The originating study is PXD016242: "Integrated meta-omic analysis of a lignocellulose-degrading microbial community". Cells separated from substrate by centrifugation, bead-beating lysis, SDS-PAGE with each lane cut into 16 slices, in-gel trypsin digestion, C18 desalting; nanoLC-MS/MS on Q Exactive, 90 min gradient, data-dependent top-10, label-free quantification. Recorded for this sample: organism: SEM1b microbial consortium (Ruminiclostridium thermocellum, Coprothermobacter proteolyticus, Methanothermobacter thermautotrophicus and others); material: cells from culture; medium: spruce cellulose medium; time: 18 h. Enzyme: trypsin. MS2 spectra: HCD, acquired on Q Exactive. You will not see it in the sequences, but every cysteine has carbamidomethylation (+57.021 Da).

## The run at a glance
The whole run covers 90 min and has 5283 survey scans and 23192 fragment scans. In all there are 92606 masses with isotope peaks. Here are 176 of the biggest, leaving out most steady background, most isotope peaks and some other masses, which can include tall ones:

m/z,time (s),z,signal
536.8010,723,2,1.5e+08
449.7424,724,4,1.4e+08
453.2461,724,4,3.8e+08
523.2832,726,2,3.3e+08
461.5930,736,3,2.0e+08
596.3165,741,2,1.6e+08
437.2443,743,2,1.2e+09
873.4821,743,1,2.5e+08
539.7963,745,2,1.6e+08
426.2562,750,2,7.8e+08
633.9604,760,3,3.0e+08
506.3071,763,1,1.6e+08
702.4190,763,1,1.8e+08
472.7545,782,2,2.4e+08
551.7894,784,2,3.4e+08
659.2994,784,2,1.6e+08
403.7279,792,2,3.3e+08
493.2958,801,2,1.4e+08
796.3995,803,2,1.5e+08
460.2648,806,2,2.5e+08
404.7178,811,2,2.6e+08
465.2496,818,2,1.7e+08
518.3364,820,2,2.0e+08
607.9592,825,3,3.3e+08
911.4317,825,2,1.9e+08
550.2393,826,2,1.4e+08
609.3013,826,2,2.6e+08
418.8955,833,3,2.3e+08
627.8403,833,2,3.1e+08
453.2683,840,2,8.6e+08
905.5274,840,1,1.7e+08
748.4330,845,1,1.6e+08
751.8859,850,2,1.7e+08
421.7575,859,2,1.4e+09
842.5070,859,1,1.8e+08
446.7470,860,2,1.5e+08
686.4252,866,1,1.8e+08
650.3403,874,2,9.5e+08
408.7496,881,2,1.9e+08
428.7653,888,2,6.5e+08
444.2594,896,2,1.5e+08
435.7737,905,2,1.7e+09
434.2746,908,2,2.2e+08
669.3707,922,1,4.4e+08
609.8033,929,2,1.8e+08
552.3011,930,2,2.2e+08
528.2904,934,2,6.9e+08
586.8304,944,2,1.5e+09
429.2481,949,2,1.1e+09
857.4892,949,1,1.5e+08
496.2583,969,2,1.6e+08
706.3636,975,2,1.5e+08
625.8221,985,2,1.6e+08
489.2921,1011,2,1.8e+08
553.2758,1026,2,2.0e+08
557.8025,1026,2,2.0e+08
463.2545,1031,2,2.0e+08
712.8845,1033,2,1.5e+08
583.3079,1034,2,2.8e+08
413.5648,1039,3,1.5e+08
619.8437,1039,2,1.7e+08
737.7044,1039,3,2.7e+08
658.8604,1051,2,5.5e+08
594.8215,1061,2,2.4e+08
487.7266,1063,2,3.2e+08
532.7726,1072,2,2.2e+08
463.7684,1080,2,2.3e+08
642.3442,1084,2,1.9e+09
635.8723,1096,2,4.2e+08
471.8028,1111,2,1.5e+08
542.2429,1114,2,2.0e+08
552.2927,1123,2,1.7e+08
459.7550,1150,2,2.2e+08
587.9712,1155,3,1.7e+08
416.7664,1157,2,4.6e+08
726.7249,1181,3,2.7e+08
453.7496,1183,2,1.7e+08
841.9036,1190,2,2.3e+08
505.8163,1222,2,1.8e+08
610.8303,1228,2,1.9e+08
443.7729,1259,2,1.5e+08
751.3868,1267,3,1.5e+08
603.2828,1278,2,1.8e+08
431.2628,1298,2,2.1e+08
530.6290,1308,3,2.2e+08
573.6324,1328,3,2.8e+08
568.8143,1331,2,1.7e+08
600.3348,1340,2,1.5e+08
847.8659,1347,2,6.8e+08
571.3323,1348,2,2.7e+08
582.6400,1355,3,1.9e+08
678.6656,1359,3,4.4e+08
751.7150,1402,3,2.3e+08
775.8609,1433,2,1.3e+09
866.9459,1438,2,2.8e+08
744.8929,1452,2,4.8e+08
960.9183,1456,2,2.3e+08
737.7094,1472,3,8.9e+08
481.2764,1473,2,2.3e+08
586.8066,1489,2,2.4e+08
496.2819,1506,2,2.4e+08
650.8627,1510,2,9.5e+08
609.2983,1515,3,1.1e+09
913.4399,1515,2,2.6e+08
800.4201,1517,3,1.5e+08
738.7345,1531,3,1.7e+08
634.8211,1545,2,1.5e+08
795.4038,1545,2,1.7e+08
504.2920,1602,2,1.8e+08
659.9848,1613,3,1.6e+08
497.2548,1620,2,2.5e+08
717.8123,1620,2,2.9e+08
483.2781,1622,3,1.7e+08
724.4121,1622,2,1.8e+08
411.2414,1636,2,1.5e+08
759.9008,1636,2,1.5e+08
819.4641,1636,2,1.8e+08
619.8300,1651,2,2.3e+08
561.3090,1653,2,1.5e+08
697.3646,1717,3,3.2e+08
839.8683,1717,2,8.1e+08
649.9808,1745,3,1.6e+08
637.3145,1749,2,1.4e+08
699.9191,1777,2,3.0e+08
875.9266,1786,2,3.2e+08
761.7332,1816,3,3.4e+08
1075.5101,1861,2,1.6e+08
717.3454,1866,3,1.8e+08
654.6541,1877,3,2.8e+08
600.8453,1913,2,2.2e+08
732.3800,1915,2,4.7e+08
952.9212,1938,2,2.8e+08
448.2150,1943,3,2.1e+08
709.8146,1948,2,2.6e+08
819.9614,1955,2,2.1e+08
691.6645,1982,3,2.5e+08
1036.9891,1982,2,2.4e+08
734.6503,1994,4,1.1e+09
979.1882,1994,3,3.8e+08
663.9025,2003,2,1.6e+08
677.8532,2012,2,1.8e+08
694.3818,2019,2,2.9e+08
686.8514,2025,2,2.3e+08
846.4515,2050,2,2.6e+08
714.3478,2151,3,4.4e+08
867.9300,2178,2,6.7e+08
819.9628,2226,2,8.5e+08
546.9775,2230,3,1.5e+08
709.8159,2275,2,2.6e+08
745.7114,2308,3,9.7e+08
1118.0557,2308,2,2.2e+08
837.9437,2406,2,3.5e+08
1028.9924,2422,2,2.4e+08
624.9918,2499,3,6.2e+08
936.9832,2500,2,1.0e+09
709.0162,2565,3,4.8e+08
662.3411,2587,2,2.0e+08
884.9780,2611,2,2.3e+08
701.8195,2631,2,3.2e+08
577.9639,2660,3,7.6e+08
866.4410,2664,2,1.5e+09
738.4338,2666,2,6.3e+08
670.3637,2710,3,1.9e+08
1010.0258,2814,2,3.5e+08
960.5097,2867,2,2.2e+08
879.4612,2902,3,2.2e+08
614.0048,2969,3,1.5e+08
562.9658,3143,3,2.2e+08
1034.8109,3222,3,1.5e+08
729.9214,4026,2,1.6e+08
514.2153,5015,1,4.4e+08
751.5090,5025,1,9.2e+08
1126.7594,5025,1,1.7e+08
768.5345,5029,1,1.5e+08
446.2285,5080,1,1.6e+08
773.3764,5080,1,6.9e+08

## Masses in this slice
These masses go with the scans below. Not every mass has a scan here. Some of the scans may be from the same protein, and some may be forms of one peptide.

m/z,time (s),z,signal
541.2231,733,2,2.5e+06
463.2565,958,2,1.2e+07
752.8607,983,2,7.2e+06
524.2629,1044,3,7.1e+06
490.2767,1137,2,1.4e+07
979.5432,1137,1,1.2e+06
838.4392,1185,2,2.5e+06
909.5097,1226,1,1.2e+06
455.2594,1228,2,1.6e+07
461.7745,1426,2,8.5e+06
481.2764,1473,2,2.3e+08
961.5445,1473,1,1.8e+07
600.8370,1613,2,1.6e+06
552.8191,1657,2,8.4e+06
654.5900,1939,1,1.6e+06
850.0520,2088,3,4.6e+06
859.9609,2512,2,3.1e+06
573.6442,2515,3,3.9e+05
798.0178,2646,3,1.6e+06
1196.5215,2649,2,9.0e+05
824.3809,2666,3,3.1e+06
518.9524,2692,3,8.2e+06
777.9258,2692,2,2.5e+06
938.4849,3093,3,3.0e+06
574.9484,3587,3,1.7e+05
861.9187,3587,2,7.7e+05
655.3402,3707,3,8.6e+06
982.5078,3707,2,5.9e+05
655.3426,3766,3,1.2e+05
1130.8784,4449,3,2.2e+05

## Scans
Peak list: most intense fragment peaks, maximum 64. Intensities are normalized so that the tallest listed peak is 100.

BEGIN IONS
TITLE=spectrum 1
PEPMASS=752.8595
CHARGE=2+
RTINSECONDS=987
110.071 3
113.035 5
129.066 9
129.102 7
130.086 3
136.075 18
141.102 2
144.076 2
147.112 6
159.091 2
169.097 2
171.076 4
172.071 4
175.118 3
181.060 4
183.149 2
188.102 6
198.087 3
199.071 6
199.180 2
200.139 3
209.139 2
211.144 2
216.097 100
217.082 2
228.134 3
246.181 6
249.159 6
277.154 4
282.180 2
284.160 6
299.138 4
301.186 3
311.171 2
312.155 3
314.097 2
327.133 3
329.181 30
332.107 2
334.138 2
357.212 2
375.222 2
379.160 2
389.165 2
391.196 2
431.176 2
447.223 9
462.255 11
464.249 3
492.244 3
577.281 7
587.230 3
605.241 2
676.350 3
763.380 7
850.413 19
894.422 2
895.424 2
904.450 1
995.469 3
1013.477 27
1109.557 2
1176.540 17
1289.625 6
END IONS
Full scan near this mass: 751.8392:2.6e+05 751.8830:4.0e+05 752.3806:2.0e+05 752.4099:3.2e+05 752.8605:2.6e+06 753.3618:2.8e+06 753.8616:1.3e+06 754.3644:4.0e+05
Peak annotations: 147.11 = y1 +K; 246.18 = y2 +V; 375.22 = y3 +E; 462.26 = y4 +S; 577.28 = y5 +D; 676.35 = y6 +V; 763.38 = y7 +S; 850.41 = y8 +S; 1013.48 = y9 +Y; 1176.54 = y10 +Y; 1289.63 = y11 +L; 216.10 = b2 +TN; 329.18 = b3 +L; 492.24 = b4 +Y; 129.10 = y1-H2O; 130.09 = y1-NH3; 357.21 = y3-H2O; 995.47 = y9-H2O; 198.09 = b2-H2O; 199.07 = b2-NH3; 311.17 = b3-H2O; 312.16 = b3-NH3; 188.10 = a2; 301.19 = a3; 464.25 = a4; 200.14 = internal NL-CO; 217.08 = internal SE; 228.13 = internal NL; 249.16 = internal LY-CO; 277.15 = internal LY; 299.14 = internal YY-CO; 314.10 = internal DSE-H2O; 327.13 = internal YY; 332.11 = internal DSE; 389.17 = internal SSVD; 391.20 = internal NLY; 431.18 = internal VDSE; 136.08 = Y immonium
Peptide candidates:
* TNLYYSSVDSEVK (high, 99%)

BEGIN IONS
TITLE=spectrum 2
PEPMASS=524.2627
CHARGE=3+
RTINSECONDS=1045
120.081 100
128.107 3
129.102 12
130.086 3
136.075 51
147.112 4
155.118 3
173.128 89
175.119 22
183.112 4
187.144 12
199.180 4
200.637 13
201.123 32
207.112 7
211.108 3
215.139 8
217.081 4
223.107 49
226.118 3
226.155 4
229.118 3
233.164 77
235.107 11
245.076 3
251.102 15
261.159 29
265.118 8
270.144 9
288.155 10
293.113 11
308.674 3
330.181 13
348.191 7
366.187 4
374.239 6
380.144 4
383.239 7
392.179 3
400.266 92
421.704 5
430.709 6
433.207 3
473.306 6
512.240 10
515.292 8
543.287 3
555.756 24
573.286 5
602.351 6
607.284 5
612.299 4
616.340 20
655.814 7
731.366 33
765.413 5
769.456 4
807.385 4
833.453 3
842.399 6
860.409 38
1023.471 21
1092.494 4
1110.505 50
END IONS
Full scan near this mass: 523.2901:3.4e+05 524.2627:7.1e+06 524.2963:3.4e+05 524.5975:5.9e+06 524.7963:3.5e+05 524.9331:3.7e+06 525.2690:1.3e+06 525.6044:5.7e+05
Peak annotations: 175.12 = y1 +R; 400.27 = y3 +PK; 200.64 = y3^2+; 515.29 = y4 +D; 616.34 = y5 +T; 308.67 = y5^2+; 731.37 = y6 +D; 366.19 = y6^2+; 860.41 = y7 +E; 430.71 = y7^2+; 1023.47 = y8 +Y; 512.24 = y8^2+; 1110.51 = y9 +S; 555.76 = y9^2+; 612.30 = y10^2+ +I; 655.81 = y11^2+ +S; 261.16 = b2 +LF; 348.19 = b3 +S; 383.24 = y3-NH3; 842.40 = y7-H2O; 421.70 = y7-H2O^2+; 1092.49 = y9-H2O; 330.18 = b3-H2O; 233.16 = a2; 173.13 = internal SI-CO; 183.11 = internal SI-H2O; 201.12 = internal SI; 207.11 = internal FS-CO; 217.08 = internal DT; 223.11 = internal SY-CO; 226.16 = internal PK; 235.11 = internal FS; 245.08 = internal ED; 251.10 = internal SY; 265.12 = internal YE-CO; 270.14 = internal SIS-H2O; 288.16 = internal SIS; 293.11 = internal YE; 380.14 = internal SYE; 120.08 = F immonium; 136.08 = Y immonium
Peptide candidates:
* LFSISYEDTDPKR (high, 99%)

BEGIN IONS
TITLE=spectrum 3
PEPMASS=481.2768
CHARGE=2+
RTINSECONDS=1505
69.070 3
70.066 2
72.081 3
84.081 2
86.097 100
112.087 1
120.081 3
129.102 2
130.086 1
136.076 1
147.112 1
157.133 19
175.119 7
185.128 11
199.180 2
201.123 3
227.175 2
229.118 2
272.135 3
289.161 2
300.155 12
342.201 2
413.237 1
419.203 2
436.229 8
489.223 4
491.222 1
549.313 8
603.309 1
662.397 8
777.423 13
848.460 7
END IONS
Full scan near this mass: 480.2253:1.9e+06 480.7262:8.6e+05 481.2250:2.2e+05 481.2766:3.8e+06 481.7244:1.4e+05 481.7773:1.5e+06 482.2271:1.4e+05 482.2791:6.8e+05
Peak annotations: 175.12 = y1 +R; 289.16 = y2 +N; 436.23 = y3 +F; 777.42 = y6 +IEV; 848.46 = y7 +A; 185.13 = b2 +LA; 272.14 = y2-NH3; 419.20 = y3-NH3; 157.13 = a2; 201.12 = internal EV-CO; 229.12 = internal EV; 342.20 = internal IEV; 413.24 = internal AIEV; 72.08 = V immonium; 86.10 = L/I immonium; 112.09 = R-NH3 immonium; 120.08 = F immonium
Peptide candidates:
* LAIEVFNR (medium, 80%)

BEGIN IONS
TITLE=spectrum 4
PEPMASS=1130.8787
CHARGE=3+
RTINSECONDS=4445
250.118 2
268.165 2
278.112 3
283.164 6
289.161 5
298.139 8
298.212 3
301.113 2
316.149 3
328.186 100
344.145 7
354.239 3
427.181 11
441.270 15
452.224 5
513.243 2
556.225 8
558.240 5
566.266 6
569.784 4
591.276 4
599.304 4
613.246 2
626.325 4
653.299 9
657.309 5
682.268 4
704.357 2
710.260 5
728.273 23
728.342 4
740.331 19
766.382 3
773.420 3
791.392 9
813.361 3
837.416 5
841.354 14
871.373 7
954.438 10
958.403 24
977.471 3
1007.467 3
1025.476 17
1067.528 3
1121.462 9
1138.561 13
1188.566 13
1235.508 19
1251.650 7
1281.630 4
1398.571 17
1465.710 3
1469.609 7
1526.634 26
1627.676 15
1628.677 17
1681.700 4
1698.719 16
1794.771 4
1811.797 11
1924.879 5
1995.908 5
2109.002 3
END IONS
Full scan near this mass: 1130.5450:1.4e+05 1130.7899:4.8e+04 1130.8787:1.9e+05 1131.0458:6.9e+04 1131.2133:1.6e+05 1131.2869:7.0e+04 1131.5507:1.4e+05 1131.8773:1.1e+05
Peak annotations: 289.16 = y2 +NR; 452.22 = y3 +Y; 566.27 = y4 +N; 653.30 = y5 +S; 740.33 = y6 +S; 871.37 = y7 +M; 958.40 = y8 +S; 1121.46 = y9 +Y; 1235.51 = y10 +N; 1398.57 = y11 +Y; 1469.61 = y12 +A; 1526.63 = y13 +G; 1627.68 = y14 +T; 1698.72 = y15 +A; 1811.80 = y16 +L; 1924.88 = y17 +I; 1995.91 = y18 +A; 2109.00 = y19 +L; 328.19 = b3 +DVL; 441.27 = b4 +L; 427.18 = y7-H2O^2+; 1681.70 = y15-NH3; 841.35 = y15-NH3^2+; 1794.77 = y16-NH3; 954.44 = y17-NH3^2+; 1188.57 = y22-H2O^2+; 250.12 = internal YN-CO; 278.11 = internal YN; 298.14 = internal PEA; 298.21 = internal ILA; 556.23 = internal PEAEE; 613.25 = internal PEAEEG; 1628.68 = y14 isotope
Peptide candidates:
* DVLLPEAEEGDILAILATGAYNYSMSSNYNR via the M+1 peak (high, 99%)

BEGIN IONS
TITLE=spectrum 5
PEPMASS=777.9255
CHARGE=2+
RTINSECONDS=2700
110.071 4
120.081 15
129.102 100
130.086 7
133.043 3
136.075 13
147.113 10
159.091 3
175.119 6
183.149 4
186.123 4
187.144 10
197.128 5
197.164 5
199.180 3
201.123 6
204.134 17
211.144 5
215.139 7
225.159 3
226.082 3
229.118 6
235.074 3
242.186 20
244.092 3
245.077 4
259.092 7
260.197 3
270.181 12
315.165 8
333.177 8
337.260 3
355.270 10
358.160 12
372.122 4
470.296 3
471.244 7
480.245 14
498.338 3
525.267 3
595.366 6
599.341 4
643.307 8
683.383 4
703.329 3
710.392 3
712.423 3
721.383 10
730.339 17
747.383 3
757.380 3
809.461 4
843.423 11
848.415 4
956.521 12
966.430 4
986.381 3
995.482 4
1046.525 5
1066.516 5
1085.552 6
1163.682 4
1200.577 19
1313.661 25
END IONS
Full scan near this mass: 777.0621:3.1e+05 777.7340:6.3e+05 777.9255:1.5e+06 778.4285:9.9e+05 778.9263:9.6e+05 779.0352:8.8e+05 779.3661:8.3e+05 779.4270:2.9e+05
Peak annotations: 147.11 = y1 +K; 204.13 = y2 +G; 333.18 = y3 +E; 480.25 = y4 +F; 643.31 = y5 +Y; 730.34 = y6 +S; 843.42 = y7 +L; 1085.55 = y9 +EL; 1200.58 = y10 +D; 1313.66 = y11 +I; 721.38 = y12^2+ +K; 242.19 = b2 +IK; 355.27 = b3 +I; 470.30 = b4 +D; 599.34 = b5 +E; 712.42 = b6 +L; 129.10 = y1-H2O; 130.09 = y1-NH3; 186.12 = y2-H2O; 315.17 = y3-H2O; 225.16 = b2-NH3; 337.26 = b3-H2O; 201.12 = internal LS; 229.12 = internal ID; 245.08 = internal DE; 358.16 = internal IDE; 471.24 = internal IDEL; 120.08 = F immonium; 136.08 = Y immonium
Peptide candidates:
* IKIDELLSYFEGK (high, 99%)

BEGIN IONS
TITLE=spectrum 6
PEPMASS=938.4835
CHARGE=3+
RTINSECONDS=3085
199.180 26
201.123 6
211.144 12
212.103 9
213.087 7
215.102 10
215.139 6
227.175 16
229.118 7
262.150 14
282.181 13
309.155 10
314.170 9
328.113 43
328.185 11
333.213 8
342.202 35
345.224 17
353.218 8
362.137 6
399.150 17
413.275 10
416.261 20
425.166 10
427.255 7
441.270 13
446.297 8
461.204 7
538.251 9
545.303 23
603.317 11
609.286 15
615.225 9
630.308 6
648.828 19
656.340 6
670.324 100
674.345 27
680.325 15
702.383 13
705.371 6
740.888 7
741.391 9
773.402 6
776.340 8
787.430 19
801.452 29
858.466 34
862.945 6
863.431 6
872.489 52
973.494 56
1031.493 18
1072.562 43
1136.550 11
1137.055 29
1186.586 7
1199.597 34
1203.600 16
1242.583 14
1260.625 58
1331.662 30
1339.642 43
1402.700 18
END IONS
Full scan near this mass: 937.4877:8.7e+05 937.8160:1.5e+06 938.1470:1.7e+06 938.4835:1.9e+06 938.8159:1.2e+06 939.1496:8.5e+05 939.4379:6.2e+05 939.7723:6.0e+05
Peak annotations: 603.32 = y5; 1031.49 = y9; 1242.58 = y11 +PN; 1339.64 = y12 +P; 670.32 = y12^2+; 630.31 = b6; 776.34 = b7-NH3
Peptide candidates:
* SDISNLYIITSGPIPPNPAEMLNSNR (low, 60%)

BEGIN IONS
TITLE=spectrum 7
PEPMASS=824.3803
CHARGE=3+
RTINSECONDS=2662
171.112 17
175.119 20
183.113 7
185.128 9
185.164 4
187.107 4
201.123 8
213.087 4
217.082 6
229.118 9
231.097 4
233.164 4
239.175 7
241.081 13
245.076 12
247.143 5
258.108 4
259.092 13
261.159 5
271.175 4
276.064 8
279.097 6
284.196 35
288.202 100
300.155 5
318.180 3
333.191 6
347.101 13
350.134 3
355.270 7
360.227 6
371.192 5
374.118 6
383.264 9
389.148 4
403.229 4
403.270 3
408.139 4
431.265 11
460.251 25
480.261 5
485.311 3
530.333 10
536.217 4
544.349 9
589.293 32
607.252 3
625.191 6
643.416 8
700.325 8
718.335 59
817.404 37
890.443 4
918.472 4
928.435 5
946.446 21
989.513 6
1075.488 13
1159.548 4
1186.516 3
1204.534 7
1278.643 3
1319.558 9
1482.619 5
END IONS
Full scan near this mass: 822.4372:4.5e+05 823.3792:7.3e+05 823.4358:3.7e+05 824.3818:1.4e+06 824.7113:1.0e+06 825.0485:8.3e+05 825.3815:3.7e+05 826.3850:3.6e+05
Peak annotations: 175.12 = y1 +R; 288.20 = y2 +I; 403.23 = y3 +D; 460.25 = y4 +G; 589.29 = y5 +E; 718.34 = y6 +E; 817.40 = y7 +V; 946.45 = y8 +E; 1075.49 = y9 +E; 1204.53 = y10 +E; 1319.56 = y11 +D; 1482.62 = y12 +Y; 171.11 = b2 +VA; 284.20 = b3 +L; 383.26 = b4 +V; 530.33 = b5 +F; 643.42 = b6 +L; 918.47 = b8 +CD; 989.51 = b9 +A; 271.18 = y2-NH3; 700.33 = y6-H2O; 928.44 = y8-H2O; 355.27 = a4; 185.13 = internal AL; 201.12 = internal EV-CO; 217.08 = internal DE-CO; 229.12 = internal EV; 231.10 = internal EE-CO; 233.16 = internal FL-CO; 241.08 = internal EE-H2O; 245.08 = internal DE; 247.14 = internal VF; 259.09 = internal EE; 261.16 = internal FL; 276.06 = internal CD; 279.10 = internal YD; 347.10 = internal CDA; 350.13 = internal DAY; 360.23 = internal LVF; 374.12 = internal DEE; 389.15 = internal LCD; 408.14 = internal YDE; 431.27 = internal ALVF; 536.22 = internal FLCD
Peptide candidates:
* VALVFLCDAYDEEEVEEGDIR (high, 99%)

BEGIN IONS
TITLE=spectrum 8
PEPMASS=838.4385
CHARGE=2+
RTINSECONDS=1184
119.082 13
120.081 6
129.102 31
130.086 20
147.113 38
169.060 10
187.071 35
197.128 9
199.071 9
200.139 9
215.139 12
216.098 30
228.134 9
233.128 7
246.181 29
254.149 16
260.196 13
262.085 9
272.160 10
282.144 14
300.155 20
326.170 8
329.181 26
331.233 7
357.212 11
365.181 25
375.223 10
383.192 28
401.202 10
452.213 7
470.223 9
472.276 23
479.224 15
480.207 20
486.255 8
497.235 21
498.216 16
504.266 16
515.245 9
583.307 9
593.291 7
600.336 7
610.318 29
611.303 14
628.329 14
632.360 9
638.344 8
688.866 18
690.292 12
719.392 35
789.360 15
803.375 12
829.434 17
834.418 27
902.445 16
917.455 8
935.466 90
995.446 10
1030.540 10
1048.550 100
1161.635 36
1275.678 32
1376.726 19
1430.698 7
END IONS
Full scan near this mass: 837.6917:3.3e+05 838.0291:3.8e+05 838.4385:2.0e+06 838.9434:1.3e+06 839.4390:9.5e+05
Peak annotations: 147.11 = y1 +K; 246.18 = y2 +V; 375.22 = y3 +E; 504.27 = y4 +E; 632.36 = y5 +K; 719.39 = y6 +S; 834.42 = y7 +D; 935.47 = y8 +T; 1048.55 = y9 +L; 1161.64 = y10 +L; 1275.68 = y11 +N; 638.34 = y11^2+; 1376.73 = y12 +T; 688.87 = y12^2+; 187.07 = b2 +EG; 300.16 = b3 +L; 401.20 = b4 +T; 515.25 = b5 +N; 628.33 = b6 +L; 1430.70 = b13; 129.10 = y1-H2O; 130.09 = y1-NH3; 357.21 = y3-H2O; 486.26 = y4-H2O; 917.46 = y8-H2O; 1030.54 = y9-H2O; 169.06 = b2-H2O; 282.14 = b3-H2O; 383.19 = b4-H2O; 497.24 = b5-H2O; 498.22 = b5-NH3; 610.32 = b6-H2O; 611.30 = b6-NH3; 272.16 = a3; 600.34 = a6; 829.43 = prec-H2O^2+; 197.13 = internal LT-H2O; 200.14 = internal NL-CO; 215.14 = internal LT; 216.10 = internal TN; 228.13 = internal NL; 329.18 = internal LTN
Peptide candidates:
* EGLTNLLTDSKEEVK (high, 99%)

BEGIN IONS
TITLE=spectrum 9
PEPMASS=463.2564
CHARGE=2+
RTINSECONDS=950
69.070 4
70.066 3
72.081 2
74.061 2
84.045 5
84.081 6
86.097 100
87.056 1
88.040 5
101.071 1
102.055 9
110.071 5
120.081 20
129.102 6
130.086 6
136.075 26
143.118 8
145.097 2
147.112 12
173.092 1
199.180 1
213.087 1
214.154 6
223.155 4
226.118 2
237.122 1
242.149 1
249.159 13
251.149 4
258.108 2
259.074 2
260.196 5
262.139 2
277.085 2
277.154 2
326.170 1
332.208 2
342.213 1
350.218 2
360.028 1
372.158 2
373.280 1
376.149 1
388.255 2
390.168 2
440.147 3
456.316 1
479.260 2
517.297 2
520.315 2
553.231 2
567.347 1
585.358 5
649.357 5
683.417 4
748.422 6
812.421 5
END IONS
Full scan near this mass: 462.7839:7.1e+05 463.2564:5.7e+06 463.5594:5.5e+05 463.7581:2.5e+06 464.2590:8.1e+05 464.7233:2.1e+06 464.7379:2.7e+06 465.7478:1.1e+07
Peak annotations: 147.11 = y1 +K; 260.20 = y2 +I; 373.28 = y3 +L; 520.32 = y4 +M(+15.99); 649.36 = y5 +E; 812.42 = y6 +Y; 277.15 = b2 +IY; 553.23 = b4 +EM(+15.99); 129.10 = y1-H2O; 130.09 = y1-NH3; 456.32 = y4-CH4SO; 585.36 = y5-CH4SO; 748.42 = y6-CH4SO; 249.16 = a2; 259.07 = internal EM(+15.99)-H2O; 277.09 = internal EM(+15.99); 372.16 = internal EM(+15.99)L-H2O; 390.17 = internal EM(+15.99)L; 440.15 = internal YEM(+15.99); 84.05 = E-H2O immonium; 84.08 = K-NH3 immonium; 86.10 = L/I immonium; 102.06 = E immonium; 136.08 = Y immonium
Peptide candidates:
* IYEM(+15.99)LIK (high, 99%)

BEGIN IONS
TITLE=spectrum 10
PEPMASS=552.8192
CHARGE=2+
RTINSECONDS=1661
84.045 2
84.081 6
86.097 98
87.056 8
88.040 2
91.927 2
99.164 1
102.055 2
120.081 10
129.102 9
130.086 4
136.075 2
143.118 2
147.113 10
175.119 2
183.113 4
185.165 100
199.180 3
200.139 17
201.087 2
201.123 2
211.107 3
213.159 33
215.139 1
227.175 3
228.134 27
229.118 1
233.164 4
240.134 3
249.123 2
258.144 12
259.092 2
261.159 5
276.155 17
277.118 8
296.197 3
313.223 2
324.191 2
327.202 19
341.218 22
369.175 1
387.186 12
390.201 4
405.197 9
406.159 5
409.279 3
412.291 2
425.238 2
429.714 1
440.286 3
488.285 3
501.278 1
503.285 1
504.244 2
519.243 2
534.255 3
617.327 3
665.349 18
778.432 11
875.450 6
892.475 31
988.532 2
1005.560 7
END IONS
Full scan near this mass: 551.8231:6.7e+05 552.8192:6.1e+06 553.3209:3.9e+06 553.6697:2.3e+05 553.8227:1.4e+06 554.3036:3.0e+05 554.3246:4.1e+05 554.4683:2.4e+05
Peak annotations: 147.11 = y1 +K; 276.16 = y2 +E; 405.20 = y3 +E; 665.35 = y5 +IF; 778.43 = y6 +L; 892.48 = y7 +N; 1005.56 = y8 +L; 503.29 = y8^2+; 213.16 = b2 +VL; 327.20 = b3 +N; 440.29 = b4 +L; 129.10 = y1-H2O; 130.09 = y1-NH3; 258.14 = y2-H2O; 387.19 = y3-H2O; 534.26 = y4-H2O; 875.45 = y7-NH3; 988.53 = y8-NH3; 185.17 = a2; 412.29 = a4; 199.18 = internal LI-CO; 200.14 = internal LN-CO; 227.18 = internal LI; 228.13 = internal LN; 233.16 = internal IF-CO; 249.12 = internal FE-CO; 259.09 = internal EE; 261.16 = internal IF; 277.12 = internal FE; 341.22 = internal LNL; 390.20 = internal IFE; 406.16 = internal FEE; 488.29 = internal NLIF; 519.24 = internal IFEE; 84.05 = E-H2O immonium; 84.08 = K-NH3 immonium; 86.10 = L/I immonium; 87.06 = N immonium; 102.06 = E immonium; 120.08 = F immonium
Peptide candidates:
* VLNLIFEEK (high, 99%)

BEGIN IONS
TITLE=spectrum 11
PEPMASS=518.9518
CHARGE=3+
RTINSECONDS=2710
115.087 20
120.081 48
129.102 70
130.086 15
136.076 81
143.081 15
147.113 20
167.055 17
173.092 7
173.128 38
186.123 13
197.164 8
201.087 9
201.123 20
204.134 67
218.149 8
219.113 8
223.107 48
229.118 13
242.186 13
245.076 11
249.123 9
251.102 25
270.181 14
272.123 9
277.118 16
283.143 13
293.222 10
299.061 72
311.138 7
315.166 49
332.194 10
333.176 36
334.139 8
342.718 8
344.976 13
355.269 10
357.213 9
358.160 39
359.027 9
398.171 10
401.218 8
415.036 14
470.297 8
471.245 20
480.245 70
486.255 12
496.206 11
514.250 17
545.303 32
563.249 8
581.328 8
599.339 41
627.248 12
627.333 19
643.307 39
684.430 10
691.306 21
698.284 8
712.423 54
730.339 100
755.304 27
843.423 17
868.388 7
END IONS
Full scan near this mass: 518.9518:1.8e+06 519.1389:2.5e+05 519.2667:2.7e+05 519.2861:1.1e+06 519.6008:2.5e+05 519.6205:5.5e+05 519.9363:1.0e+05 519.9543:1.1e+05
The same neutral mass as scan 5, in a different charge state and at about the same time. Recurring here: scan 5's b6, y1, y2, y3, y4, y5, y6 and y7.
Peak annotations: 147.11 = y1 +K; 204.13 = y2 +G; 333.18 = y3 +E; 480.25 = y4 +F; 643.31 = y5 +Y; 730.34 = y6 +S; 843.42 = y7 +L; 242.19 = b2 +IK; 355.27 = b3 +I; 470.30 = b4 +D; 599.34 = b5 +E; 712.42 = b6 +L; 129.10 = y1-H2O; 130.09 = y1-NH3; 186.12 = y2-H2O; 315.17 = y3-H2O; 581.33 = b5-H2O; 684.43 = a6; 173.13 = internal LS-CO; 201.12 = internal LS; 223.11 = internal SY-CO; 229.12 = internal ID; 245.08 = internal DE; 249.12 = internal FE-CO; 251.10 = internal SY; 277.12 = internal FE; 283.14 = internal YF-CO; 311.14 = internal YF; 334.14 = internal FEG; 357.21 = internal KID; 358.16 = internal IDE; 398.17 = internal SYF; 471.25 = internal IDEL; 486.26 = internal KIDE; 120.08 = F immonium; 136.08 = Y immonium
Peptide candidates:
* IKIDELLSYFEGK (high, 99%)

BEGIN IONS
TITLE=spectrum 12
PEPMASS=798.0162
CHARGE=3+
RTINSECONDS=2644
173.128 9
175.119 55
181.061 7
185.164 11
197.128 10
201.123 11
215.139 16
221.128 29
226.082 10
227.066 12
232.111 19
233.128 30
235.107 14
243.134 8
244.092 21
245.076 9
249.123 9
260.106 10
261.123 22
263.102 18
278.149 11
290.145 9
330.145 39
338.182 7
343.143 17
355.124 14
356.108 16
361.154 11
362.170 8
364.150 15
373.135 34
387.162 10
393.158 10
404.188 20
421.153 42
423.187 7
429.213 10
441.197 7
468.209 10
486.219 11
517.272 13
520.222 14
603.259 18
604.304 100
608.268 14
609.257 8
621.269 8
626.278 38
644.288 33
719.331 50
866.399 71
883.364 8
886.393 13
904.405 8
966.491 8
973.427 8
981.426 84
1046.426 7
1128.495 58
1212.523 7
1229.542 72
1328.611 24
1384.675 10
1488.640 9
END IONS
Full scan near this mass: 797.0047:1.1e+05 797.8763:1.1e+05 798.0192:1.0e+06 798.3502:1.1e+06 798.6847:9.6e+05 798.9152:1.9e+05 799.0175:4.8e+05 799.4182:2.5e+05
Peak annotations: 175.12 = y1 +R; 290.15 = y2 +D; 404.19 = y3 +N; 517.27 = y4 +L; 604.30 = y5 +S; 719.33 = y6 +D; 866.40 = y7 +F; 981.43 = y8 +D; 1128.50 = y9 +F; 1229.54 = y10 +T; 1328.61 = y11 +V; 1488.64 = y12 +C; 244.09 = b2 +QD; 373.14 = b3 +E; 486.22 = b4 +I; 644.29 = b6 +GT; 904.41 = b8 +PY; 387.16 = y3-NH3; 1212.52 = y10-NH3; 226.08 = b2-H2O; 227.07 = b2-NH3; 355.12 = b3-H2O; 356.11 = b3-NH3; 468.21 = b4-H2O; 626.28 = b6-H2O; 886.39 = b8-H2O; 1046.43 = b9-H2O; 173.13 = internal VT-CO; 201.12 = internal VT; 215.14 = internal EI-CO; 221.13 = internal TF-CO; 232.11 = internal CV-CO; 233.13 = internal PY-CO; 235.11 = internal FD-CO; 243.13 = internal EI; 245.08 = internal DE; 249.12 = internal TF; 260.11 = internal CV; 261.12 = internal PY; 263.10 = internal FD; 343.14 = internal CVT-H2O; 361.15 = internal CVT; 362.17 = internal TPY; 364.15 = internal TFD; 421.15 = internal PYC; 520.22 = internal PYCV; 621.27 = internal PYCVT
Peptide candidates:
* QDEIGTPYCVTFDFDSLNDR (high, 99%)

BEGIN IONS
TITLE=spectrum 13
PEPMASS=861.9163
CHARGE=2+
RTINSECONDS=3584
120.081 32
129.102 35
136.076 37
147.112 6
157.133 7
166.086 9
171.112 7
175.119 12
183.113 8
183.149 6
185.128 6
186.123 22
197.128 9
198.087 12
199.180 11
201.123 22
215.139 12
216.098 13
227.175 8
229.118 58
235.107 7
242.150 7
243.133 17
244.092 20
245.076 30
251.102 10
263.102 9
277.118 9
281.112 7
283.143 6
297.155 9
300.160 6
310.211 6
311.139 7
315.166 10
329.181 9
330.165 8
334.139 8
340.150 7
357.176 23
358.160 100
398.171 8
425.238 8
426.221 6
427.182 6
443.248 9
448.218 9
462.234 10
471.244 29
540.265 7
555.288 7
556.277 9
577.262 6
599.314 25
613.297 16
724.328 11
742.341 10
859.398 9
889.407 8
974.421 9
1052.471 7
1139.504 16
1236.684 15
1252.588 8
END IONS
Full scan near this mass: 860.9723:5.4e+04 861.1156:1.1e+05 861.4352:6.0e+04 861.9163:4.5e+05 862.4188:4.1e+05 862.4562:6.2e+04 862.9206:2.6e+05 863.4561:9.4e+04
Peak annotations: 166.09 = y1 +F; 281.11 = y2 +D; 556.28 = y4 +KF; 613.30 = y5 +G; 742.34 = y6 +E; 889.41 = y7 +F; 1052.47 = y8 +Y; 1139.50 = y9 +S; 1252.59 = y10 +L; 229.12 = b2 +ID; 358.16 = b3 +E; 471.24 = b4 +L; 263.10 = y2-H2O; 724.33 = y6-H2O; 340.15 = b3-H2O; 201.12 = a2; 330.17 = a3; 443.25 = a4; 186.12 = internal GK; 199.18 = internal LL-CO; 215.14 = internal EL-CO; 227.18 = internal LL; 243.13 = internal EL; 245.08 = internal DE; 251.10 = internal SY; 277.12 = internal FE; 283.14 = internal YF-CO; 297.16 = internal EGK-H2O; 311.14 = internal YF; 315.17 = internal EGK; 334.14 = internal FEG; 398.17 = internal SYF; 448.22 = internal GKFD; 462.23 = internal FEGK; 120.08 = F immonium; 136.08 = Y immonium
Peptide candidates:
* IDELLSYFEGKFDF (high, 99%)

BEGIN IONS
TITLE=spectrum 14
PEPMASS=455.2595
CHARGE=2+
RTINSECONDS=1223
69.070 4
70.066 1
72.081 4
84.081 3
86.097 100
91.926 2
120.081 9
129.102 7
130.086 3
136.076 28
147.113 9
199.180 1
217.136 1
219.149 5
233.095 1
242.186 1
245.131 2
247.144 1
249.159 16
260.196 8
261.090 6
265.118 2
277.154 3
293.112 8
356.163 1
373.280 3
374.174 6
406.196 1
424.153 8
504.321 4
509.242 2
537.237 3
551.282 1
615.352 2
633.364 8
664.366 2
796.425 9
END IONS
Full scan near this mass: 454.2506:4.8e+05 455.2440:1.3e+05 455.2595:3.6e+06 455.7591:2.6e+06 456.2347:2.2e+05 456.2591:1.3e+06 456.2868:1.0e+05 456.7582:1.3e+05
Relative to scan 9, this peptide measures about 15.99 Da lighter. Recurring here: scan 9's b2, y1, y2 and y3. Moved by the same mass: that scan's b4 to 537.24, y4 to 504.32, y5 to 633.36, y6 to 796.43.
Peak annotations: 147.11 = y1 +K; 260.20 = y2 +I; 373.28 = y3 +L; 504.32 = y4 +M; 633.36 = y5 +E; 796.43 = y6 +Y; 277.15 = b2 +IY; 406.20 = b3 +E; 537.24 = b4 +M; 129.10 = y1-H2O; 130.09 = y1-NH3; 242.19 = y2-H2O; 615.35 = y5-H2O; 249.16 = a2; 509.24 = a4; 217.14 = internal ML-CO; 233.10 = internal EM-CO; 245.13 = internal ML; 261.09 = internal EM; 265.12 = internal YE-CO; 293.11 = internal YE; 356.16 = internal EML-H2O; 374.17 = internal EML; 424.15 = internal YEM; 84.08 = K-NH3 immonium; 86.10 = L/I immonium; 136.08 = Y immonium
Peptide candidates:
* IYEMLIK (high, 99%)

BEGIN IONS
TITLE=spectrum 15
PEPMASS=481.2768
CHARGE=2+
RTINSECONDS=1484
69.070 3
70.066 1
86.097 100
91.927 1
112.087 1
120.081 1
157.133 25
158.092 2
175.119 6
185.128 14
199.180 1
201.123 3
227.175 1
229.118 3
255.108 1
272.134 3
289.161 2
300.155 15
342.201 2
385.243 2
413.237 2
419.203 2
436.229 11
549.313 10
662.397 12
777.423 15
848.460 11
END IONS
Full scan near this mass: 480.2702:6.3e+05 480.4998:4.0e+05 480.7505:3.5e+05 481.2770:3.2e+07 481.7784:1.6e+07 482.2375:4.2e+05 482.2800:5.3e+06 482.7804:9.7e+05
Peak annotations: 175.12 = y1 +R; 289.16 = y2 +N; 436.23 = y3 +F; 777.42 = y6 +IEV; 848.46 = y7 +A; 185.13 = b2 +LA; 158.09 = y1-NH3; 272.13 = y2-NH3; 419.20 = y3-NH3; 157.13 = a2; 201.12 = internal EV-CO; 229.12 = internal EV; 342.20 = internal IEV; 413.24 = internal AIEV; 86.10 = L/I immonium; 112.09 = R-NH3 immonium; 120.08 = F immonium
Peptide candidates:
* LAIEVFNR (fairly high, 85%)

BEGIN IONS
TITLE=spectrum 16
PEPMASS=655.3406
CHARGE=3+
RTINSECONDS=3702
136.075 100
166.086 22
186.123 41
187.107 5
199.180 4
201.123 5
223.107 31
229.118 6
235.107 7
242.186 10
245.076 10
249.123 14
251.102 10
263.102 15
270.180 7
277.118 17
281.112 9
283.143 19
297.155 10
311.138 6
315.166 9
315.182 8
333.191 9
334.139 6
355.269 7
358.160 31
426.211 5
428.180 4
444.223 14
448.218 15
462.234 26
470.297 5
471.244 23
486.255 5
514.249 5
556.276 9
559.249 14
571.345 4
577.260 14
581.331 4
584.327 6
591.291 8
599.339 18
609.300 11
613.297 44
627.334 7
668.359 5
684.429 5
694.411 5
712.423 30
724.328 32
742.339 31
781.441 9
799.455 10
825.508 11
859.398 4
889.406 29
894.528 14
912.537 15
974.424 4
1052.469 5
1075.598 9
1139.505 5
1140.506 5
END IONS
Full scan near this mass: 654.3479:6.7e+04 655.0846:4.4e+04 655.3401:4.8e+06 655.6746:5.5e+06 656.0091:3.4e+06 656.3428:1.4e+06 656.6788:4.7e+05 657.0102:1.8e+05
Compared with scan 13, this peptide measures about 241.18 Da heavier. The peaks in common include scan 13's y1, y2, y4, y5, y6, y7, y8 and y9. Moved by the same mass: that scan's b2 to 470.30 (b4 here), b3 to 599.34 (b5 here), b4 to 712.42 (b6 here).
Peak annotations: 166.09 = y1 +F; 281.11 = y2 +D; 428.18 = y3 +F; 556.28 = y4 +K; 613.30 = y5 +G; 742.34 = y6 +E; 889.41 = y7 +F; 1052.47 = y8 +Y; 1139.51 = y9 +S; 242.19 = b2 +IK; 355.27 = b3 +I; 470.30 = b4 +D; 599.34 = b5 +E; 712.42 = b6 +L; 825.51 = b7 +L; 912.54 = b8 +S; 1075.60 = b9 +Y; 263.10 = y2-H2O; 724.33 = y6-H2O; 581.33 = b5-H2O; 694.41 = b6-H2O; 894.53 = b8-H2O; 571.35 = a5; 684.43 = a6; 186.12 = internal GK; 201.12 = internal LS; 223.11 = internal SY-CO; 229.12 = internal ID; 245.08 = internal DE; 249.12 = internal FE-CO; 251.10 = internal SY; 277.12 = internal FE; 283.14 = internal YF-CO; 297.16 = internal EGK-H2O; 311.14 = internal YF; 315.17 = internal EGK; 333.19 = internal GKF; 334.14 = internal FEG; 358.16 = internal IDE; 448.22 = internal GKFD; 462.23 = internal FEGK; 471.24 = internal IDEL; 486.26 = internal KIDE; 136.08 = Y immonium; 1140.51 = y9 isotope
Peptide candidates:
* IKIDELLSYFEGKFDF (high, 99%)

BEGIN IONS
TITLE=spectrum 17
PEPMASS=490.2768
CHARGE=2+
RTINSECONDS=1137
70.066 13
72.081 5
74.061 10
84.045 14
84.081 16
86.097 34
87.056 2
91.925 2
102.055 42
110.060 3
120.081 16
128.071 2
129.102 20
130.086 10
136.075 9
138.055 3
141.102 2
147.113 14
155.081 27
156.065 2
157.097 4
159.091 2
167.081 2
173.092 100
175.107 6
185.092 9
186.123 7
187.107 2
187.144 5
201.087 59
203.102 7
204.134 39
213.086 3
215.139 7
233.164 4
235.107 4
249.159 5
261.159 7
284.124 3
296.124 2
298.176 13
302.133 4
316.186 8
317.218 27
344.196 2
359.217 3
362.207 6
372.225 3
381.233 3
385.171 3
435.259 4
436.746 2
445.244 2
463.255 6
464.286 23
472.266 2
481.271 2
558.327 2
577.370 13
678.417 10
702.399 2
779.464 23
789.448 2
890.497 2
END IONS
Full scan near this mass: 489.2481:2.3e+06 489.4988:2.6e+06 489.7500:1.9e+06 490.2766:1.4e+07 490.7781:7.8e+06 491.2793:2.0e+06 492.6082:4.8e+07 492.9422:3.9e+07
Peak annotations: 147.11 = y1 +K; 204.13 = y2 +G; 317.22 = y3 +L; 464.29 = y4 +F; 577.37 = y5 +L; 678.42 = y6 +T; 779.46 = y7 +T; 201.09 = b2 +AE; 302.13 = b3 +T; 129.10 = y1-H2O; 130.09 = y1-NH3; 186.12 = y2-H2O; 187.11 = y2-NH3; 381.23 = y7-H2O^2+; 890.50 = y8-H2O; 284.12 = b3-H2O; 385.17 = b4-H2O; 173.09 = a2; 481.27 = prec-H2O^2+; 175.11 = internal TT-CO; 185.09 = internal TT-H2O; 187.14 = internal TL-CO; 203.10 = internal TT; 215.14 = internal TL; 233.16 = internal LF-CO; 261.16 = internal LF; 298.18 = internal TTL-H2O; 316.19 = internal TTL; 344.20 = internal TLF-H2O; 362.21 = internal TLF; 463.26 = internal TTLF; 74.06 = T immonium; 84.05 = E-H2O immonium; 84.08 = K-NH3 immonium; 86.10 = L/I immonium; 102.06 = E immonium; 120.08 = F immonium
Peptide candidates:
* AETTLFLGK (high, 99%)

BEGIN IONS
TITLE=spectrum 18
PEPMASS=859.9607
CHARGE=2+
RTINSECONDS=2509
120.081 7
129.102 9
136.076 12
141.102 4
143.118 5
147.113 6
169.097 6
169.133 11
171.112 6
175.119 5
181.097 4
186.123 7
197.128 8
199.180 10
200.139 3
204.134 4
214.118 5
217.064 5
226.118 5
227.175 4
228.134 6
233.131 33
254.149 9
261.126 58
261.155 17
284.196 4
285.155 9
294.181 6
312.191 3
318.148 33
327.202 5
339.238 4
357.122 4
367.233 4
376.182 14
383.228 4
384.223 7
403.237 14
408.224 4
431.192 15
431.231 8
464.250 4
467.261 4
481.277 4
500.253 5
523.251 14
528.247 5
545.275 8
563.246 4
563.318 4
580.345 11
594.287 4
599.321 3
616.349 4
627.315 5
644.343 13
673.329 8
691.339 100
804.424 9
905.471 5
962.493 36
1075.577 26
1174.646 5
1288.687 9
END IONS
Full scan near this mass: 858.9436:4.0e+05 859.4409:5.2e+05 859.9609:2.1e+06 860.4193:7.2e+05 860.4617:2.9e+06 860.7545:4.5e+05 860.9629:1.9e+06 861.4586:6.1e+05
Peak annotations: 147.11 = y1 +K; 204.13 = y2 +G; 261.16 = y3 +G; 376.18 = y4 +D; 523.25 = y5 +F; 594.29 = y6 +A; 691.34 = y7 +P; 804.42 = y8 +I; 905.47 = y9 +T; 962.49 = y10 +G; 1075.58 = y11 +I; 1174.65 = y12 +V; 1288.69 = y13 +N; 261.13 = b2 +M(+15.99)L; 318.15 = b3 +G; 431.23 = b4 +I; 545.28 = b5 +N; 644.34 = b6 +V; 129.10 = y1-H2O; 186.12 = y2-H2O; 673.33 = y7-H2O; 197.13 = b2-CH4SO; 254.15 = b3-CH4SO; 367.23 = b4-CH4SO; 481.28 = b5-CH4SO; 528.25 = b5-NH3; 580.35 = b6-CH4SO; 627.32 = b6-NH3; 233.13 = a2; 403.24 = a4; 616.35 = a6; 141.10 = internal PA-CO; 143.12 = internal LG-CO; 169.10 = internal PA; 171.11 = internal LG; 200.14 = internal IN-CO; 214.12 = internal NV; 228.13 = internal IN; 284.20 = internal LGI; 285.16 = internal GIN; 294.18 = internal TIP-H2O; 312.19 = internal TIP; 327.20 = internal INV; 383.23 = internal TIPA; 384.22 = internal GINV; 431.19 = internal PAFD; 120.08 = F immonium
Peptide candidates:
* M(+15.99)LGINVIGTIPAFDGGK (high, 99%)

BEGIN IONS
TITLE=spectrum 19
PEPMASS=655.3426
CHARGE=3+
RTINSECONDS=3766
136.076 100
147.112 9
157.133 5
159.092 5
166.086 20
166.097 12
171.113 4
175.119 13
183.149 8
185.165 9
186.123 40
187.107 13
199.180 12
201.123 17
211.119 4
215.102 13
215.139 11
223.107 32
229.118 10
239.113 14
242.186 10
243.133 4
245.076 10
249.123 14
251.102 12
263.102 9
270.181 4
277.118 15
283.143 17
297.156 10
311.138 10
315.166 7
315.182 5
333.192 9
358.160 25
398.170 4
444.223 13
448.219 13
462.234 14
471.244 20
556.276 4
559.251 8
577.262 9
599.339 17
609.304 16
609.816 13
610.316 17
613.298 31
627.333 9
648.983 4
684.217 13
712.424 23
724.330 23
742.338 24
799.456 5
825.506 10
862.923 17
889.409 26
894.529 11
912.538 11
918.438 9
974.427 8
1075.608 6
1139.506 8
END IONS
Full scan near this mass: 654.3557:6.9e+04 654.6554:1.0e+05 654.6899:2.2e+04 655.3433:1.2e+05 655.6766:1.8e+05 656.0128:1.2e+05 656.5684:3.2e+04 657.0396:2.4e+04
The same precursor as scan 16. Shared peaks include that scan's b8, b9, y1, y4, y5, y6, y7 and y9.
Peak annotations: 166.09 = y1 +F; 556.28 = y4 +KFD; 613.30 = y5 +G; 742.34 = y6 +E; 889.41 = y7 +F; 1139.51 = y9 +SY; 242.19 = b2 +IK; 599.34 = b5 +IDE; 712.42 = b6 +L; 825.51 = b7 +L; 912.54 = b8 +S; 1075.61 = b9 +Y; 263.10 = y2-H2O; 724.33 = y6-H2O; 894.53 = b8-H2O; 297.16 = internal EGK-H2O; 315.17 = internal EGK; 333.19 = internal GKF; 358.16 = internal IDE; 398.17 = internal SYF; 448.22 = internal GKFD; 462.23 = internal FEGK; 471.24 = internal IDEL; 136.08 = Y immonium
Peptide candidates:
* IKIDELLSYFEGKFDF (high, 99%)

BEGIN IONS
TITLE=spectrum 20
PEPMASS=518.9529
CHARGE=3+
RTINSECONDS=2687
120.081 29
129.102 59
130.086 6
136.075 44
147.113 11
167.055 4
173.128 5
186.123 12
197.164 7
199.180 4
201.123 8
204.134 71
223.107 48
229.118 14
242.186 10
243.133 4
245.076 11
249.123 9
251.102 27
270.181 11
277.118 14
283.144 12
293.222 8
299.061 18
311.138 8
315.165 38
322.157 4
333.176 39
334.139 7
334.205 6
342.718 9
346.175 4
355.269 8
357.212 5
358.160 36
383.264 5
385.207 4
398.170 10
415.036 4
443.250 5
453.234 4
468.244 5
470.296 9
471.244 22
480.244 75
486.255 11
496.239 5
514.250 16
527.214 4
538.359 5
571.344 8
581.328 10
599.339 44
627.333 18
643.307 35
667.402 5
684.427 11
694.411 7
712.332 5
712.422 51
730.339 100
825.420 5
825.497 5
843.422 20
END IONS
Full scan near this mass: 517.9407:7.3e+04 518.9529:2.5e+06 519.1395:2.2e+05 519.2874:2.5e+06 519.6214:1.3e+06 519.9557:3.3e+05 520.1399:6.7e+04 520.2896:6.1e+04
The same neutral mass as scan 5, at another charge and at about the same time. Shared peaks include scan 5's b6, y1, y2, y3, y4, y5, y6 and y7.
Peak annotations: 147.11 = y1 +K; 204.13 = y2 +G; 333.18 = y3 +E; 480.24 = y4 +F; 643.31 = y5 +Y; 322.16 = y5^2+; 730.34 = y6 +S; 843.42 = y7 +L; 242.19 = b2 +IK; 355.27 = b3 +I; 470.30 = b4 +D; 599.34 = b5 +E; 712.42 = b6 +L; 129.10 = y1-H2O; 130.09 = y1-NH3; 186.12 = y2-H2O; 315.17 = y3-H2O; 712.33 = y6-H2O; 825.42 = y7-H2O; 581.33 = b5-H2O; 694.41 = b6-H2O; 571.34 = a5; 684.43 = a6; 173.13 = internal LS-CO; 201.12 = internal LS; 223.11 = internal SY-CO; 229.12 = internal ID; 243.13 = internal EL; 245.08 = internal DE; 249.12 = internal FE-CO; 251.10 = internal SY; 277.12 = internal FE; 283.14 = internal YF-CO; 311.14 = internal YF; 334.14 = internal FEG; 357.21 = internal KID; 358.16 = internal IDE; 398.17 = internal SYF; 443.25 = internal ELLS; 471.24 = internal IDEL; 486.26 = internal KIDE; 527.21 = internal SYFE; 120.08 = F immonium; 136.08 = Y immonium
Peptide candidates:
* IKIDELLSYFEGK (high, 99%)

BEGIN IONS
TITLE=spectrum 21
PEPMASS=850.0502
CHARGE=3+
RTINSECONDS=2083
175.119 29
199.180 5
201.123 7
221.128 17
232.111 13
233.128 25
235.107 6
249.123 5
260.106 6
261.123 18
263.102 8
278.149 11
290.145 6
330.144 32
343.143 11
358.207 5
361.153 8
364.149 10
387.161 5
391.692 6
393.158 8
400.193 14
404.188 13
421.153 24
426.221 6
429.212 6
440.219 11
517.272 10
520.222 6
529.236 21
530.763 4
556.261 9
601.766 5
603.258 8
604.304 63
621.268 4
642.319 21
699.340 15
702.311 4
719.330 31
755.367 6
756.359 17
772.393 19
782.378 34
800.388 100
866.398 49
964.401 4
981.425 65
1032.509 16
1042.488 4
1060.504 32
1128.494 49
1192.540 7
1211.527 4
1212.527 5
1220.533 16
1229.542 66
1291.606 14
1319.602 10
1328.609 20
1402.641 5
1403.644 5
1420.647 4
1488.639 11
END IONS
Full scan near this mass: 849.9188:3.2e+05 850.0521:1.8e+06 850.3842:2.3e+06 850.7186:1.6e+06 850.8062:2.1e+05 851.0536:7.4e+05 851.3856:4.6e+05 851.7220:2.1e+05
Compared with scan 12, this peptide measures about 156.10 Da heavier. Shared peaks include that scan's y5, y6, y7, y8, y9, y10, y11 and y12. Moved by the same mass: scan 12's b2 to 400.19 (b3 here), b3 to 529.24 (b4 here), b4 to 642.32 (b5 here), b6 to 800.39 (b7 here), b8 to 1060.50 (b9 here).
Peak annotations: 175.12 = y1 +R; 290.15 = y2 +D; 404.19 = y3 +N; 517.27 = y4 +L; 604.30 = y5 +S; 719.33 = y6 +D; 866.40 = y7 +F; 981.43 = y8 +D; 1128.49 = y9 +F; 1229.54 = y10 +T; 1328.61 = y11 +V; 1488.64 = y12 +C; 400.19 = b3 +RQD; 529.24 = b4 +E; 642.32 = b5 +I; 699.34 = b6 +G; 800.39 = b7 +T; 1060.50 = b9 +PY; 1220.53 = b10 +C; 1319.60 = b11 +V; 1420.65 = b12 +T; 387.16 = y3-NH3; 964.40 = y8-NH3; 1211.53 = y10-H2O; 782.38 = b7-H2O; 391.69 = b7-H2O^2+; 440.22 = b8-H2O^2+; 1042.49 = b9-H2O; 601.77 = b10-H2O^2+; 1402.64 = b12-H2O; 772.39 = a7; 1032.51 = a9; 1192.54 = a10; 1291.61 = a11; 201.12 = internal VT; 221.13 = internal TF-CO; 232.11 = internal CV-CO; 233.13 = internal PY-CO; 235.11 = internal FD-CO; 249.12 = internal TF; 260.11 = internal CV; 261.12 = internal PY; 263.10 = internal FD; 343.14 = internal CVT-H2O; 361.15 = internal CVT; 364.15 = internal TFD; 421.15 = internal PYC; 520.22 = internal PYCV; 621.27 = internal PYCVT; 1212.53 = y10-H2O isotope; 1403.64 = b12-H2O isotope
Peptide candidates:
* RQDEIGTPYCVTFDFDSLNDR (high, 99%)

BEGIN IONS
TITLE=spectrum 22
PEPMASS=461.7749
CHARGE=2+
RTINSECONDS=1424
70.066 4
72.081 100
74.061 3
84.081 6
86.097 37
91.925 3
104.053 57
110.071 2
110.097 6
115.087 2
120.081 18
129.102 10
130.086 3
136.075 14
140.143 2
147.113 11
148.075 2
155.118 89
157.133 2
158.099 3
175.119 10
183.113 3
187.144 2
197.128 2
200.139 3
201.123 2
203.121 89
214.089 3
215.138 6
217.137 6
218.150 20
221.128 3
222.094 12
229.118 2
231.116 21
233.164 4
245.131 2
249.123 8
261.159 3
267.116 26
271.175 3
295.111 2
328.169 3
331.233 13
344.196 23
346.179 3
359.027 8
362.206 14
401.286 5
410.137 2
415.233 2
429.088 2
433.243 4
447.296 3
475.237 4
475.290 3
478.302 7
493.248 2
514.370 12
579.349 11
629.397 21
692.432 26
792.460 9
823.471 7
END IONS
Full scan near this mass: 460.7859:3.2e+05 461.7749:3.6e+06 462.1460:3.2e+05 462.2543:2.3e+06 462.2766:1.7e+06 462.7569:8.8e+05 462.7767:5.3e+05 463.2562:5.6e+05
Peak annotations: 147.11 = y1 +K; 218.15 = y2 +A; 331.23 = y3 +I; 478.30 = y4 +F; 579.35 = y5 +T; 692.43 = y6 +L; 823.47 = y7 +M; 231.12 = b2 +VM; 344.20 = b3 +L; 129.10 = y1-H2O; 130.09 = y1-NH3; 200.14 = y2-H2O; 201.12 = y2-NH3; 203.12 = a2; 187.14 = internal LT-CO; 197.13 = internal LT-H2O; 215.14 = internal LT; 217.14 = internal ML-CO; 221.13 = internal TF-CO; 233.16 = internal FI-CO; 245.13 = internal ML; 249.12 = internal TF; 261.16 = internal FI; 328.17 = internal MLT-H2O; 346.18 = internal MLT; 362.21 = internal LTF; 433.24 = internal TFIA; 475.29 = internal LTFI; 493.25 = internal MLTF; 72.08 = V immonium; 74.06 = T immonium; 84.08 = K-NH3 immonium; 86.10 = L/I immonium; 104.05 = M immonium; 120.08 = F immonium
Peptide candidates:
* VMLTFIAK (high, 99%)

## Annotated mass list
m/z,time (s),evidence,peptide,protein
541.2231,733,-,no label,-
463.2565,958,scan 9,IYEM(+15.99)LIK,glyQS
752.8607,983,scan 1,TNLYYSSVDSEVK,non-specific protein-tyrosine kinase (A3DF66)
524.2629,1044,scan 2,LFSISYEDTDPKR,non-specific protein-tyrosine kinase (A3DF66)
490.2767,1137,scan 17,AETTLFLGK,non-specific protein-tyrosine kinase (A3DF66)
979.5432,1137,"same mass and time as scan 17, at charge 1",AETTLFLGK,non-specific protein-tyrosine kinase (A3DF66)
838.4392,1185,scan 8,EGLTNLLTDSKEEVK,non-specific protein-tyrosine kinase (A3DF66)
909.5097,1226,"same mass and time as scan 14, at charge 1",IYEMLIK,glyQS
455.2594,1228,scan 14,IYEMLIK,glyQS
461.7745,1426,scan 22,VMLTFIAK,lysA
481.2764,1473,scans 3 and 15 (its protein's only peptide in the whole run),LAIEVFNR,VTC domain-containing protein (A3DC00) (rests on one peptide)
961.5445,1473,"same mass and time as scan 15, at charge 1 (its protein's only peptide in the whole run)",LAIEVFNR,VTC domain-containing protein (A3DC00) (rests on one peptide)
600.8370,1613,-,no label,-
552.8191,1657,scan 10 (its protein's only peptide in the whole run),VLNLIFEEK,lysS (rests on one peptide)
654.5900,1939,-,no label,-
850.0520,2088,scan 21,RQDEIGTPYCVTFDFDSLNDR,glyQS
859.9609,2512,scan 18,M(+15.99)LGINVIGTIPAFDGGK,non-specific protein-tyrosine kinase (A3DF66)
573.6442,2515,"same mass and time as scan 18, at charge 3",M(+15.99)LGINVIGTIPAFDGGK,non-specific protein-tyrosine kinase (A3DF66)
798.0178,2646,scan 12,QDEIGTPYCVTFDFDSLNDR,glyQS
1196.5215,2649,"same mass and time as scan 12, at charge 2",QDEIGTPYCVTFDFDSLNDR,glyQS
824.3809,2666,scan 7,VALVFLCDAYDEEEVEEGDIR,glyQS
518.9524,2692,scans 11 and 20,IKIDELLSYFEGK,glyQS
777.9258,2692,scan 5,IKIDELLSYFEGK,glyQS
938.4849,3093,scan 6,SDISNLYIITSGPIPPNPAEMLNSNR (uncertain),"non-specific protein-tyrosine kinase (A3DF66), if the peptide is right"
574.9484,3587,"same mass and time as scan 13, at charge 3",IDELLSYFEGKFDF,glyQS
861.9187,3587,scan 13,IDELLSYFEGKFDF,glyQS
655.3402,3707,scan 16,IKIDELLSYFEGKFDF,glyQS
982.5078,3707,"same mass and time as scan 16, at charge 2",IKIDELLSYFEGKFDF,glyQS
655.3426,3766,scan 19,IKIDELLSYFEGKFDF,glyQS
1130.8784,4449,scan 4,DVLLPEAEEGDILAILATGAYNYSMSSNYNR via the M+1 peak,lysA

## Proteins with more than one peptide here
- Scans 1, 2, 8, 17 and 18: 5 peptides of non-specific protein-tyrosine kinase (Cthe_1363, A3DF66, Acetivibrio thermocellus). These scans cover residues 50-58, 118-130, 210-226, 265-277 and 330-344 of its 464 residues. Scan 6 may belong here too.
- Scans 4 and 22: 2 peptides of Diaminopimelate decarboxylase (lysA, A3DD89, Acetivibrio thermocellus). These scans cover residues 225-232 and 371-401 of its 437 residues.
- Scans 5, 7, 9, 11, 12, 13, 14, 16, 19, 20 and 21: 7 peptides of Glycine--tRNA ligase (glyQS, A3DF15, Acetivibrio thermocellus). These scans cover residues 338-358, 388-394, 412-432 and 447-462 of its 462 residues.